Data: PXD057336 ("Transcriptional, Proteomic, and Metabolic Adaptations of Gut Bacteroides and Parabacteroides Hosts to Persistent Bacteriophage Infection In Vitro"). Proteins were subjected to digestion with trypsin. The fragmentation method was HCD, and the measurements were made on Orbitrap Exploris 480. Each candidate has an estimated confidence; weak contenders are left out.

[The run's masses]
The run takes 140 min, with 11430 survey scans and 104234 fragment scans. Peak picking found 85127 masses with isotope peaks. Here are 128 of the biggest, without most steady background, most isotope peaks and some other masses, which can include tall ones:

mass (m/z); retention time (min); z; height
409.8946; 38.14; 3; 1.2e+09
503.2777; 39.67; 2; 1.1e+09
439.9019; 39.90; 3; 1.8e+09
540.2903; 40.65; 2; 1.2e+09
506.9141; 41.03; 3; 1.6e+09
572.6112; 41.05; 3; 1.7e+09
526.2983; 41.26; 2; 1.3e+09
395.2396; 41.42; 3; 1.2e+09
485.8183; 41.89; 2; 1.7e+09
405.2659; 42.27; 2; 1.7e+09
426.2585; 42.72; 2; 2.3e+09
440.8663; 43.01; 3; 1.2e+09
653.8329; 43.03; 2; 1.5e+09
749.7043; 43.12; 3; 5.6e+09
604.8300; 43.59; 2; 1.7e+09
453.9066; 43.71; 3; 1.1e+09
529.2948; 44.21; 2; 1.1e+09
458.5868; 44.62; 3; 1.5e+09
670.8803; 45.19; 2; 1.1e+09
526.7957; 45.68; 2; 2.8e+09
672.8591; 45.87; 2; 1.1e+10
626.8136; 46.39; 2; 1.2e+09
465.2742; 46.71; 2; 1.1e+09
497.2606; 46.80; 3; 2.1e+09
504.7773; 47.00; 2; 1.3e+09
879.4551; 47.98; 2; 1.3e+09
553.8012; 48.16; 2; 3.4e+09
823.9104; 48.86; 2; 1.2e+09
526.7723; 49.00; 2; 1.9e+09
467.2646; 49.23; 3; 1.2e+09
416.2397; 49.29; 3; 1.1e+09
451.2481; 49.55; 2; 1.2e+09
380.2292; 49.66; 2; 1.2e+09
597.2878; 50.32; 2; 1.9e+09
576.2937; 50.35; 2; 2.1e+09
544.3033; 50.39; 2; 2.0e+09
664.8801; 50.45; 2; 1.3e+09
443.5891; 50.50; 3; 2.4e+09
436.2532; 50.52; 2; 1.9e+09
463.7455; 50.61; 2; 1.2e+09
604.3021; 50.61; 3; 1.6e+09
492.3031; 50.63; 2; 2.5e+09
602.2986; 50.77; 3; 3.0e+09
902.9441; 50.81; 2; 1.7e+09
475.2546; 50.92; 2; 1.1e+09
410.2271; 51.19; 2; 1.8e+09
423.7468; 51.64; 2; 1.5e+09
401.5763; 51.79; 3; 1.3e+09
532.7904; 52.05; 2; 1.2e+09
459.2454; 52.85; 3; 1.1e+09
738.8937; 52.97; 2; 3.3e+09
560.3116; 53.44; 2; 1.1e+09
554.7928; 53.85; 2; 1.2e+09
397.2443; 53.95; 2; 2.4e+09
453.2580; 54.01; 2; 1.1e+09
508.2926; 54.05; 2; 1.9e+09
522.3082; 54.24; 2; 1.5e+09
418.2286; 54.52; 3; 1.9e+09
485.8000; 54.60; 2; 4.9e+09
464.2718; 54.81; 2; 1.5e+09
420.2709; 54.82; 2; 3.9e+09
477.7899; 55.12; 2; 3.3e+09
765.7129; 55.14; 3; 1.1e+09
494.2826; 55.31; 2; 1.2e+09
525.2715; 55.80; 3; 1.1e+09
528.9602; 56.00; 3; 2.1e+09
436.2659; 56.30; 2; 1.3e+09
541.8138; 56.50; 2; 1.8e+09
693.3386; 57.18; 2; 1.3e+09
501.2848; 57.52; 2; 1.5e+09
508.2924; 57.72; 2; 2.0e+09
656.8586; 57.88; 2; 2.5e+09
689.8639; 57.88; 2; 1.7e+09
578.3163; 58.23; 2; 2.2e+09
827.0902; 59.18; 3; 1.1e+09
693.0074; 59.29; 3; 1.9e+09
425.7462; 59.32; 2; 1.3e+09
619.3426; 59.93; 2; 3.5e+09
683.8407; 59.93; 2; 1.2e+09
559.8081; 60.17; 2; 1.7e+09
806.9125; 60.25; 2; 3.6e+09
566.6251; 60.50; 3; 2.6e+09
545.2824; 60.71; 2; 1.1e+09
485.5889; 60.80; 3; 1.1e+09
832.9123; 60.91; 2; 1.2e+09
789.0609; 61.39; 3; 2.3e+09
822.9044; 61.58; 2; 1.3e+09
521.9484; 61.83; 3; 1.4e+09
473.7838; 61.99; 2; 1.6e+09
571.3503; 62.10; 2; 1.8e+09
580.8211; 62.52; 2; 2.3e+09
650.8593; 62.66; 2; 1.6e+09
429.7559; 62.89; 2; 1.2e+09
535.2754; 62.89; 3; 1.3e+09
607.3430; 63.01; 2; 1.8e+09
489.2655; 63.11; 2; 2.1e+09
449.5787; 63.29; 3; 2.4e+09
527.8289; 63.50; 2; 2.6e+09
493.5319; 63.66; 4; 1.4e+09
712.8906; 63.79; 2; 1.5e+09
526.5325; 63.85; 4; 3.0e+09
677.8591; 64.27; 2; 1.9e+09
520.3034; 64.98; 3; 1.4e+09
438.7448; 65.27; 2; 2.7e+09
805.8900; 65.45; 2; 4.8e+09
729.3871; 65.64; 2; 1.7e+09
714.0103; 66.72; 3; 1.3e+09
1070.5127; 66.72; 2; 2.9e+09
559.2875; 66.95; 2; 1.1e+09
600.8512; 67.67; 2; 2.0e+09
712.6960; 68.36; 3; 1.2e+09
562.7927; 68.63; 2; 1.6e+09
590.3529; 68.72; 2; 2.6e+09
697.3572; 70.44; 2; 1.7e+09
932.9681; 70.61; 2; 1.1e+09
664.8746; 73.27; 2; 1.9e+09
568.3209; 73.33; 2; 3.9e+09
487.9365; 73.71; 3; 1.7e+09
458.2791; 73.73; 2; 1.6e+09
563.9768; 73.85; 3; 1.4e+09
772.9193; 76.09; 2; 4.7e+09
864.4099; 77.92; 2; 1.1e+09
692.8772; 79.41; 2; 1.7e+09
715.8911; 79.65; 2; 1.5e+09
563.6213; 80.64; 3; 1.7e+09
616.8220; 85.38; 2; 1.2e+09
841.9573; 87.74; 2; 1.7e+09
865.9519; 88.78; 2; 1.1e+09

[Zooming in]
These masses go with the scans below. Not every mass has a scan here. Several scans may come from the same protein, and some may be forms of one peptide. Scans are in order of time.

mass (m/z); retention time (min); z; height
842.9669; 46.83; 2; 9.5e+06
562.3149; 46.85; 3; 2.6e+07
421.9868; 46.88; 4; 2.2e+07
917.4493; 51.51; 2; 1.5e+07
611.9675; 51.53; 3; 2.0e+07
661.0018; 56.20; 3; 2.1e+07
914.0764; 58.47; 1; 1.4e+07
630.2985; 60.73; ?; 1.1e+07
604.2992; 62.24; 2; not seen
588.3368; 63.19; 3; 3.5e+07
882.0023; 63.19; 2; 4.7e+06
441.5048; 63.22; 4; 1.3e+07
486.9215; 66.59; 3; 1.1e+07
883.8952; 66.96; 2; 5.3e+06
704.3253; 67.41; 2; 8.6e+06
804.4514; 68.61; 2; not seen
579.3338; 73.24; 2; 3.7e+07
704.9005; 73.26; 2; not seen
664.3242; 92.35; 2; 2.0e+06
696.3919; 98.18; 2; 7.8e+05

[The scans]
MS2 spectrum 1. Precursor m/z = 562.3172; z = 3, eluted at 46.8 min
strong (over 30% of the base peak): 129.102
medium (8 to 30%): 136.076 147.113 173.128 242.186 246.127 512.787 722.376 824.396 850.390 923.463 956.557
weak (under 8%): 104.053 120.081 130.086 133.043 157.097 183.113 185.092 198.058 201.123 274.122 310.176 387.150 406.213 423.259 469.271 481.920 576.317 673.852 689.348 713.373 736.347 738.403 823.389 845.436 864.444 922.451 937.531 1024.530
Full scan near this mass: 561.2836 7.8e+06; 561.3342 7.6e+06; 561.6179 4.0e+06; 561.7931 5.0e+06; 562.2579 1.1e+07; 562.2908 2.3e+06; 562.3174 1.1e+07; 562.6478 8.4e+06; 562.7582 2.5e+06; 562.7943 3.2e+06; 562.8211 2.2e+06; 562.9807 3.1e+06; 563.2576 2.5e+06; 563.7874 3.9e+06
Interpreted peaks:
mz,ion
129.102,y_1-H2O
130.086,y_1-NH3
136.076,Imm-Y
147.113,y_1
242.186,b_2
310.176,y_2
387.150,int(PSSD)
423.259,y_3
481.920,y_13^3+
673.852,y_12^2+
713.373,y_13-H2O^2+
722.376,y_13^2+
956.557,y_8
Likeliest peptide: LKPSSDTPTHVVLYK
Confidence: probable
Runners-up: none
Probable second peptide in the scan: C[Carbamidomethyl]INC[Carbamidomethyl]GLC[Carbamidomethyl]VK (2+, m/z 562.26): b_2 274.122, y_3 406.213, y_5 576.317, y_6 736.347, y_7 850.390

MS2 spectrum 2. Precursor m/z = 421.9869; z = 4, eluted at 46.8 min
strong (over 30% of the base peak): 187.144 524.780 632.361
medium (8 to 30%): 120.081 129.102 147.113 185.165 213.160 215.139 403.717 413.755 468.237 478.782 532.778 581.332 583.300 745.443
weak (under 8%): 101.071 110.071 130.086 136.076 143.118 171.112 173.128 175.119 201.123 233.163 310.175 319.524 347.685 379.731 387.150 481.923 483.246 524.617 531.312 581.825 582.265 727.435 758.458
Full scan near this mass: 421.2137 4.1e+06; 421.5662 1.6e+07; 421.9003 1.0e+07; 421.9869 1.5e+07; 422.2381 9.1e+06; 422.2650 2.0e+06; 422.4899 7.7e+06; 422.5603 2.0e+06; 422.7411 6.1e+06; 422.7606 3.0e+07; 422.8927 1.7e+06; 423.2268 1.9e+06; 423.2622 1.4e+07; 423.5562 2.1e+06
Same neutral mass as scan 1, at another charge and at about the same time. Recurring here: that scan's y_1, y_2 and y_13^3+.
Interpreted peaks:
mz,ion
110.071,Imm-H
129.102,y_1-H2O
130.086,y_1-NH3
136.076,Imm-Y
147.113,y_1
310.175,y_2
319.524,y_8^3+
379.731,y_6^2+
478.782,y_8^2+
481.923,y_13^3+
524.617,y_14^3+
532.778,b_10^2+
758.458,y_6
Likeliest peptide: LKPSSDTPTHVVLYK
Confidence: probable
Runners-up: none

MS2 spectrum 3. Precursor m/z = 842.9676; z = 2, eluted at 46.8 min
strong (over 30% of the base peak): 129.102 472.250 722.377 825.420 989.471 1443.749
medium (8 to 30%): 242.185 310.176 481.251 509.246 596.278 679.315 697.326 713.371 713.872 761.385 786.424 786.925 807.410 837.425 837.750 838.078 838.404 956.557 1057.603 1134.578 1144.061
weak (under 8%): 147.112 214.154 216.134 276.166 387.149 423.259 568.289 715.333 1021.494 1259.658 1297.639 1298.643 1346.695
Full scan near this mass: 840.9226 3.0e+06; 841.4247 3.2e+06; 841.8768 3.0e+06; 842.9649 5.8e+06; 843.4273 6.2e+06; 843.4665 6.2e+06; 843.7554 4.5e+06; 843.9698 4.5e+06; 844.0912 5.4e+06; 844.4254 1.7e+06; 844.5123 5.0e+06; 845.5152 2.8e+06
Same neutral mass as scan 1, in a different charge state and at about the same time. The peaks in common include scan 1's b_2, y_1, y_2, y_3, y_8 and y_13^2+.
Interpreted peaks:
mz,ion
129.102,y_1-H2O
147.112,y_1
242.185,b_2
310.176,y_2
387.149,int(PSSD)
423.259,y_3
713.371,y_13-H2O^2+
713.872,y_13-H2O^2+ iso1
722.377,y_13^2+
786.424,y_14^2+
786.925,y_14^2+ iso1
956.557,y_8
1057.603,y_9
1259.658,y_11
1346.695,y_12
1443.749,y_13
Likeliest peptide: LKPSSDTPTHVVLYK
Confidence: secure
Runners-up: none

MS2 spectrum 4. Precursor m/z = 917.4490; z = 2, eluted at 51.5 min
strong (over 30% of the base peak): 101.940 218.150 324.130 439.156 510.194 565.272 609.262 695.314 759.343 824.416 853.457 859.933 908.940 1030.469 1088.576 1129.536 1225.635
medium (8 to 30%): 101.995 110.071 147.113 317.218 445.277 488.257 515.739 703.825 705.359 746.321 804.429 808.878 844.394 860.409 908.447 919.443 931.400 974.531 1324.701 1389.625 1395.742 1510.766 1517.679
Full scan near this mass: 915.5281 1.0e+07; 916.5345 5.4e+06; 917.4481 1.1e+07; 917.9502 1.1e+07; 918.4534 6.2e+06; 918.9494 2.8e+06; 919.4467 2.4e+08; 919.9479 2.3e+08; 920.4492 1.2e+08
Interpreted peaks:
mz,ion
110.071,Imm-H
147.113,y_1
218.150,y_2
317.218,y_3
324.130,b_3
439.156,b_4
445.277,y_4
510.194,b_5
515.739,b_10^2+
565.272,b_11^2+
609.262,b_6
695.314,b_13^2+
705.359,y_6
746.321,b_7
759.343,b_14^2+
804.429,y_7
808.878,b_15^2+
824.416,y_15^2+
844.394,b_16^2+
859.933,y_16^2+
908.447,precursor-H2O^2+
908.940,precursor-NH3^2+
931.400,b_9
974.531,y_9
1030.469,b_10
1088.576,y_10
1129.536,b_11
1225.635,y_11
1324.701,y_12
1389.625,b_13
1395.742,y_13
1510.766,y_14
1517.679,b_14
Likeliest peptide: DAHDAVHNAVVMEQVAK
Confidence: secure
Runners-up: none

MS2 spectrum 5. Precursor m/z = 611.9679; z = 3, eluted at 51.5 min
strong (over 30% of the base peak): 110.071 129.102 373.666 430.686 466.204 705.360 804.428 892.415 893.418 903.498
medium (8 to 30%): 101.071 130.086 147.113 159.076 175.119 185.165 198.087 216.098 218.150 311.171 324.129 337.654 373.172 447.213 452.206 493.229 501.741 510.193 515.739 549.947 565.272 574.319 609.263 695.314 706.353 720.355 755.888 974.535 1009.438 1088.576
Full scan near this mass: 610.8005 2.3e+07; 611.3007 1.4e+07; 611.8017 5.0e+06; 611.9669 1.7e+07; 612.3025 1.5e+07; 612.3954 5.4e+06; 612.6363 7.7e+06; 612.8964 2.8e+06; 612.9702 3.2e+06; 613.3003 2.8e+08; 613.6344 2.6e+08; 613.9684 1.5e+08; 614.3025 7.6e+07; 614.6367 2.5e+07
Same neutral mass as scan 4, at another charge and at about the same time. The peaks in common include that scan's b_11^2+, b_13^2+, y_1, y_2, y_6, y_7, y_9 and y_10.
Interpreted peaks:
mz,ion
101.071,Imm-Q
110.071,Imm-H
129.102,y_1-H2O
130.086,y_1-NH3
147.113,y_1
159.076,a_2
218.150,y_2
324.129,b_3
373.666,b_7^2+
430.686,b_8^2+
466.204,b_9^2+
510.193,b_5
515.739,b_10^2+
549.947,y_15^3+
565.272,b_11^2+
574.319,y_5
609.263,b_6
695.314,b_13^2+
705.360,y_6
755.888,y_14^2+
804.428,y_7
903.498,y_8
974.535,y_9
1088.576,y_10
Likeliest peptide: DAHDAVHNAVVMEQVAK
Confidence: secure
Runners-up: none

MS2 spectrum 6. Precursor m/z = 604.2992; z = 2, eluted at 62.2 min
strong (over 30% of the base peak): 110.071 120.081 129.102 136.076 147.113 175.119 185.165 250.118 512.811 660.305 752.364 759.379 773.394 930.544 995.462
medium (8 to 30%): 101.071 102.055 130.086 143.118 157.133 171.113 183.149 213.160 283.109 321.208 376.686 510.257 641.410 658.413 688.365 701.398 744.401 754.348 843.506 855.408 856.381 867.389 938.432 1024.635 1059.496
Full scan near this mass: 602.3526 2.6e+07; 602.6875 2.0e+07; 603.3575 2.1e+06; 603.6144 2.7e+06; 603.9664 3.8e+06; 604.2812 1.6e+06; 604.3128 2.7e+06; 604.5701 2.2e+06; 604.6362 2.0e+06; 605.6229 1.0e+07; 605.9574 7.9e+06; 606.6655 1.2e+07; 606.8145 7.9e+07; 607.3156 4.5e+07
Interpreted peaks: -
Likeliest peptide: unknown

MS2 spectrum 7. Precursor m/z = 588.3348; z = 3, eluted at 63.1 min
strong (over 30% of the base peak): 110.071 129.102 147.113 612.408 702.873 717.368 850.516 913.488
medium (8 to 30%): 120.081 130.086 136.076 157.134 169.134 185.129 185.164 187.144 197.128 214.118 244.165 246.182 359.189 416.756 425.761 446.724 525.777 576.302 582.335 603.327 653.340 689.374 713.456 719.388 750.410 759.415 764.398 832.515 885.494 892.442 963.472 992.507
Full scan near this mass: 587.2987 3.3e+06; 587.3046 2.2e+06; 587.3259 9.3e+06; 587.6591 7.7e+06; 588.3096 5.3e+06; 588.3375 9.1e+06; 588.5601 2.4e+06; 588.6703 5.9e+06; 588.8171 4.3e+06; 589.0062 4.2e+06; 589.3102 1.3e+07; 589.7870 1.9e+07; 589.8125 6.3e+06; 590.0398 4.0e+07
Interpreted peaks:
mz,ion
110.071,Imm-H
120.081,Imm-F
129.102,y_1-H2O
130.086,y_1-NH3
147.113,y_1
169.134,int(PV-CO)
197.128,int(PV)
246.182,y_2
359.189,b_6^2+
416.756,y_8-H2O^2+
425.761,y_8^2+
525.777,b_9^2+
576.302,b_10^2+
582.335,precursor-H2O^3+
603.327,b_5
612.408,y_6
653.340,b_12^2+
689.374,a_6
702.873,b_13^2+
713.456,y_7
717.368,b_6
750.410,b_14-H2O^2+
759.415,b_14^2+
850.516,y_8
885.494,a_8
913.488,b_8
Likeliest peptide: RFEGLNPVHTPGVLVK
Confidence: secure
Runners-up: none

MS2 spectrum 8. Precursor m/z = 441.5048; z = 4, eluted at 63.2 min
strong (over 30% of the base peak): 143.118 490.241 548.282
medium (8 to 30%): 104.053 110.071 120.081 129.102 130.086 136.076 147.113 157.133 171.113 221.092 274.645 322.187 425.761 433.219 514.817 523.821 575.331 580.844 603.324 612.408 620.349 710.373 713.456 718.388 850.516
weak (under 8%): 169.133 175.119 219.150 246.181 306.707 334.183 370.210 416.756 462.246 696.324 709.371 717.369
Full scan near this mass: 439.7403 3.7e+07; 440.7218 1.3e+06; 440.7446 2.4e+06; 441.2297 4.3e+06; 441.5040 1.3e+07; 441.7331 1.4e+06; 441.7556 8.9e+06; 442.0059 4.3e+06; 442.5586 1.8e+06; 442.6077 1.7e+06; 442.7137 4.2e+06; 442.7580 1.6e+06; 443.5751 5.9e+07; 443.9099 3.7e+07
Same neutral mass as scan 7, at another charge and at about the same time. Shared peaks include scan 7's b_5, b_6, y_1, y_2, y_6, y_7, y_8 and y_8^2+.
Interpreted peaks:
mz,ion
110.071,Imm-H
120.081,Imm-F
129.102,y_1-H2O
130.086,y_1-NH3
143.118,int(GL-CO)
147.113,y_1
171.113,int(GL)
246.181,y_2
306.707,y_6^2+
416.756,y_8-H2O^2+
425.761,y_8^2+
433.219,b_3
462.246,a_4
490.241,b_4
514.817,y_10-H2O^2+
523.821,y_10^2+
575.331,a_5
580.844,y_11^2+
603.324,b_5
612.408,y_6
713.456,y_7
717.369,b_6
850.516,y_8
Likeliest peptide: RFEGLNPVHTPGVLVK
Confidence: secure
Runners-up: none

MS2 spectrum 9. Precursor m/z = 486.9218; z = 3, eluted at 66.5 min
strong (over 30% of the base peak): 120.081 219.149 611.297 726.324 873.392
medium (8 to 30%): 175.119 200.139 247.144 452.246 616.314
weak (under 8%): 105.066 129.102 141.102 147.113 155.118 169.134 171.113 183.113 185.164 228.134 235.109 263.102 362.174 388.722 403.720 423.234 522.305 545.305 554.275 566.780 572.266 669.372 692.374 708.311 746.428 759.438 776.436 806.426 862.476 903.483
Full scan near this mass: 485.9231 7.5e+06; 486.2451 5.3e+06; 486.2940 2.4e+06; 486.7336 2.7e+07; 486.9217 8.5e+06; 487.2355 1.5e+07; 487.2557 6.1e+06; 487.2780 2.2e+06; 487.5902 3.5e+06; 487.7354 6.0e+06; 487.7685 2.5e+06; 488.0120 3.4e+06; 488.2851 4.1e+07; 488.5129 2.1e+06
Interpreted peaks:
mz,ion
120.081,Imm-F
175.119,y_1
200.139,a_2
228.134,b_2
403.720,y_6^2+
452.246,y_7^2+
522.305,y_4
566.780,y_9^2+
616.314,y_10^2+
669.372,y_5
806.426,y_6
903.483,y_7
Likeliest peptide: NIVDNPHFTFVR
Confidence: probable
Runners-up: NIVNDPHFTFVR - outside chance
Probable second peptide in the scan: VFDGMTFR (2+, m/z 486.73): b_2 247.144, y_3 423.234, y_4 554.275, y_5 611.297, y_6 726.324, y_7 873.392

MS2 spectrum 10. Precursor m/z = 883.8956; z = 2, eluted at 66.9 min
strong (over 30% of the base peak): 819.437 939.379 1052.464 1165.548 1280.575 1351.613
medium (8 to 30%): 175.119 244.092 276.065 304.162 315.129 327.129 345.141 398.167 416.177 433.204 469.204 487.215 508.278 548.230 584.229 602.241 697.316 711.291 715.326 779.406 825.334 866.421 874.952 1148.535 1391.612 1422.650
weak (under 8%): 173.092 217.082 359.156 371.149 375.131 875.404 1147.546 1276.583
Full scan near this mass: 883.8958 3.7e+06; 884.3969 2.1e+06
Interpreted peaks:
mz,ion
173.092,int(TA)
175.119,y_1
217.082,int(DT)
244.092,b_3
304.162,y_2
327.129,b_4-H2O
345.141,b_4
359.156,int(DTAA)
398.167,b_5-H2O
416.177,b_5
433.204,y_3
469.204,b_6-H2O
487.215,b_6
548.230,y_4
584.229,b_7-H2O
602.241,b_7
697.316,b_8-H2O
711.291,y_5
715.326,b_8
825.334,y_6
939.379,y_7
1052.464,y_8
1147.546,y_9-H2O
1165.548,y_9
1280.575,y_10
1351.613,y_11
1422.650,y_12
Likeliest peptide: AGDTAADIINNYDEER
Confidence: secure
Runners-up: none

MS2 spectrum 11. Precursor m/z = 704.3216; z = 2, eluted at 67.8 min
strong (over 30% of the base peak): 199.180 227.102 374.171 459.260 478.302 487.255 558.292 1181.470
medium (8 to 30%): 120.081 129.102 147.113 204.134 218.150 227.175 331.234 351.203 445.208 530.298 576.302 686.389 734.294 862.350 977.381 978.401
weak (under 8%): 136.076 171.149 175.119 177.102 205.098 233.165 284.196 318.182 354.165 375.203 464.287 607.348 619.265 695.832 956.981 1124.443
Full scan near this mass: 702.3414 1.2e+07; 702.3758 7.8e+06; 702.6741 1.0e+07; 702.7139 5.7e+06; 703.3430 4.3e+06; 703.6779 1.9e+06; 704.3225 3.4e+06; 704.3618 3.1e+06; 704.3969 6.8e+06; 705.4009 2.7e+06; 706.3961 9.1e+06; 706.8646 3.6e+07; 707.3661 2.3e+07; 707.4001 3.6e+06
Interpreted peaks:
mz,ion
120.081,Imm-F
175.119,y_1
199.180,a_2
227.175,b_2
284.196,b_3
318.182,int(LGF)
375.203,y_3
619.265,y_5
734.294,y_6
862.350,y_7
977.381,y_8
1124.443,y_9
1181.470,y_10
Likeliest peptide: LLGFDQDEDAER
Confidence: secure
Runners-up: none

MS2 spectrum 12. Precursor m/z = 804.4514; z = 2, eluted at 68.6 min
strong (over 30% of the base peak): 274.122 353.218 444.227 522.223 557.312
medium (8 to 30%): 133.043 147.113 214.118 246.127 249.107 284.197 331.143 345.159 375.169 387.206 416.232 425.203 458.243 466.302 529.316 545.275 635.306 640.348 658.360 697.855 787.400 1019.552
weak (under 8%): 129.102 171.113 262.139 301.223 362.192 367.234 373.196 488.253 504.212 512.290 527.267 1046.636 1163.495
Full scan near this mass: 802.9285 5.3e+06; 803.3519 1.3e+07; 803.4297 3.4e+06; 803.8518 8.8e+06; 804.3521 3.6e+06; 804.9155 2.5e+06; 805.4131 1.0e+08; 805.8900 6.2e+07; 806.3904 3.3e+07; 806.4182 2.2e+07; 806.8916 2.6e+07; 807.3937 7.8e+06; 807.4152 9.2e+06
Interpreted peaks:
mz,ion
129.102,y_1-H2O
147.113,y_1
1046.636,y_10
Likeliest peptide: FEGLNPVHTPGVLVK isolated at M+1
Confidence: uncertain
Runners-up: NVVMTLKSKLSQMK isolated at M+1 - outside chance

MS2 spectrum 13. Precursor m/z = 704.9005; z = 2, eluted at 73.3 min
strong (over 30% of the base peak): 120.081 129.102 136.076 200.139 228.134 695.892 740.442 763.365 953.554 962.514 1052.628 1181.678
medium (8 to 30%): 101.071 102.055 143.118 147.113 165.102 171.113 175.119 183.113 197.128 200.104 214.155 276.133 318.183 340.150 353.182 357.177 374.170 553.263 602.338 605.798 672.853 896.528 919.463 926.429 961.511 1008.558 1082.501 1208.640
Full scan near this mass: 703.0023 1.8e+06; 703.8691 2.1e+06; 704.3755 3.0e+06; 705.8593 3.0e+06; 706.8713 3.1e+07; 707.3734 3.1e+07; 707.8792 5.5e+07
Interpreted peaks:
mz,ion
101.071,a_1
102.055,Imm-E
175.119,y_1
197.128,int(VP)
200.139,a_2
228.134,b_2
340.150,b_3-NH3
357.177,b_3
553.263,b_6-NH3
695.892,precursor-H2O^2+
740.442,y_6
896.528,y_8
953.554,y_9
1052.628,y_10
Likeliest peptide: QVEVGGVPLQLNR
Confidence: secure
Runners-up: none

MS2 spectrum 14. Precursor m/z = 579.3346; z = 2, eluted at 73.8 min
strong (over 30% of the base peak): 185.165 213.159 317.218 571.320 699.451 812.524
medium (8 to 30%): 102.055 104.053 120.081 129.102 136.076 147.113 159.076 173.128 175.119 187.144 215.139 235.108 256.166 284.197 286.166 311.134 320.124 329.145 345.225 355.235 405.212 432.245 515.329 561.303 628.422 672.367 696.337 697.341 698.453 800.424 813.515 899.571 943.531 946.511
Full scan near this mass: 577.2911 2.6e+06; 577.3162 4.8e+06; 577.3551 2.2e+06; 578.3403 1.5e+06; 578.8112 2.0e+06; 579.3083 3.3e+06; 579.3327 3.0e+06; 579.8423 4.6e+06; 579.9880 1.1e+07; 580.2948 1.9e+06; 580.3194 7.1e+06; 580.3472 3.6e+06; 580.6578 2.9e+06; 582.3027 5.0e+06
Interpreted peaks:
mz,ion
102.055,Imm-E
104.053,Imm-M
129.102,y_1-H2O
147.113,y_1
187.144,a_2
215.139,b_2
698.453,y_6
943.531,y_8
Likeliest peptide: LTMNPLLVEK
Confidence: probable
Runners-up: none
Probable second peptide in the scan: IVAALLENNQTPEGIR (3+, m/z 579.99): y_1 175.119, b_2 213.159, b_3 284.197, y_3 345.225, b_4 355.235, y_5 571.320, y_6 672.367, y_7 800.424

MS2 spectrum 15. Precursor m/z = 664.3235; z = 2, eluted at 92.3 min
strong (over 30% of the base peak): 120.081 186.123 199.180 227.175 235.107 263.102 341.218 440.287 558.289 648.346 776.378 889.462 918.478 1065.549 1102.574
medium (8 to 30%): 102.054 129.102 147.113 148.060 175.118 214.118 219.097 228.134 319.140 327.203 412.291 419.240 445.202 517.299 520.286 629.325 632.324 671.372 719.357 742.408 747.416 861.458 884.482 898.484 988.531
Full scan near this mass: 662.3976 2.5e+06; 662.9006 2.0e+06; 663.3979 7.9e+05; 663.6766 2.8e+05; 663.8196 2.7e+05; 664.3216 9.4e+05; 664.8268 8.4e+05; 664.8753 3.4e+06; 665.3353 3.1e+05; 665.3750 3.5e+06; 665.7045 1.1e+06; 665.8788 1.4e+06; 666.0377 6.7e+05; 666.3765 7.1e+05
Interpreted peaks:
mz,ion
120.081,Imm-F
175.118,y_1
235.107,a_2
263.102,b_2
319.140,int(FGN)
419.240,y_3
520.286,y_4
648.346,y_5
747.416,y_6
861.458,y_7
918.478,y_8
1065.549,y_9
Likeliest peptide: DFFGNVQTPFR
Confidence: secure
Runners-up: none
Probable second peptide in the scan: IINVLGSDGKLAE (2+, m/z 664.88): y_1 148.060, y_2 219.097, b_2 227.175, b_3 341.218, b_4 440.287, y_5 517.299, y_6 632.324, y_7 719.357, y_8 776.378, y_9 889.462, y_10 988.531, y_11 1102.574

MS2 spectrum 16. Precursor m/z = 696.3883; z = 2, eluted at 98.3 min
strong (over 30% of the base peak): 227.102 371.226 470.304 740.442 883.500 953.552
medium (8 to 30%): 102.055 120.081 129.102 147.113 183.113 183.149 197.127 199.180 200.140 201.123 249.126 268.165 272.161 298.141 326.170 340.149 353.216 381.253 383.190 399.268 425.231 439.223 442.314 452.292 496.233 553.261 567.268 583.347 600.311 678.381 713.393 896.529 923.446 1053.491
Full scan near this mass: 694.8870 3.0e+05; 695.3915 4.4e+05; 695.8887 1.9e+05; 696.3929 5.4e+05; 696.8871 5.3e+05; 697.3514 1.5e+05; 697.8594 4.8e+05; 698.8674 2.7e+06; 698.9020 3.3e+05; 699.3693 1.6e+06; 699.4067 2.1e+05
Against scan 13, the neutral mass is about 17.02 Da lighter. Shared peaks include scan 13's y_6, y_8 and y_9. Shifted by that mass: that scan's b_3 to 340.149.
Interpreted peaks:
mz,ion
102.055,Imm-E
183.113,a_2
340.149,b_3
439.223,b_4
553.261,b_6
740.442,y_6
896.529,y_8
953.552,y_9
Likeliest peptide: [Gln->pyro-Glu]-QVEVGGVPLQLNR
Confidence: probable
Runners-up: none

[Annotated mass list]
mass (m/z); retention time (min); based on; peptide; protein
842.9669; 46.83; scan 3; LKPSSDTPTHVVLYK; L-ribulose-5-phosphate 4-epimerase (A0A139LS54)
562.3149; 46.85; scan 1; LKPSSDTPTHVVLYK; L-ribulose-5-phosphate 4-epimerase (A0A139LS54)
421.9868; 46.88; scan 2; LKPSSDTPTHVVLYK; L-ribulose-5-phosphate 4-epimerase (A0A139LS54)
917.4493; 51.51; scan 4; DAHDAVHNAVVMEQVAK; L-ribulose-5-phosphate 4-epimerase (A0A139LS54)
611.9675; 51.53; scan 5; DAHDAVHNAVVMEQVAK; L-ribulose-5-phosphate 4-epimerase (A0A139LS54)
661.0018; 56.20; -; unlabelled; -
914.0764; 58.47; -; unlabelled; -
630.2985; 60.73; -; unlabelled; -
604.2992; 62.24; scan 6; unlabelled; -
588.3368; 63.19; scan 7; RFEGLNPVHTPGVLVK; L-ribulose-5-phosphate 4-epimerase (A0A139LS54)
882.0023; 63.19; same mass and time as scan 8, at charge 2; RFEGLNPVHTPGVLVK; L-ribulose-5-phosphate 4-epimerase (A0A139LS54)
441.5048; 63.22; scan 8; RFEGLNPVHTPGVLVK; L-ribulose-5-phosphate 4-epimerase (A0A139LS54)
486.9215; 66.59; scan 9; NIVDNPHFTFVR; rsmH
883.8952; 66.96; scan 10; AGDTAADIINNYDEER; rsmH
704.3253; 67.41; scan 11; LLGFDQDEDAER; rsmH
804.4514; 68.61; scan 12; FEGLNPVHTPGVLVK isolated at M+1 (only a guess); L-ribulose-5-phosphate 4-epimerase (A0A139LS54), if the peptide is right
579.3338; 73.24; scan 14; LTMNPLLVEK; L-ribulose-5-phosphate 4-epimerase (A0A139LS54)
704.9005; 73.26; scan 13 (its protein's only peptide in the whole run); QVEVGGVPLQLNR; DNA-binding response regulator (A0AAQ0RUP4) (rests on one peptide)
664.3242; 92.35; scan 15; DFFGNVQTPFR; rsmH
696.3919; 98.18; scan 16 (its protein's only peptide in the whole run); [Gln->pyro-Glu]-QVEVGGVPLQLNR; DNA-binding response regulator (A0AAQ0RUP4) (rests on one peptide)

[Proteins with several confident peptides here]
- Scans 1, 2, 3, 4, 5, 7, 8 and 14: 4 peptides of L-ribulose-5-phosphate 4-epimerase (HMPREF2531_00783, A0A139LS54, Bacteroides intestinalis). These scans cover residues 70-84, 151-166, 176-192 and 204-213 of its 227 residues. Scan 12 may belong here too.
- Scans 9, 10, 11 and 15: 4 peptides of Ribosomal RNA small subunit methyltransferase H (rsmH, A0AAQ0LSP4, Bacteroides intestinalis). These scans cover residues 53-76, 131-146 and 263-273 of its 304 residues.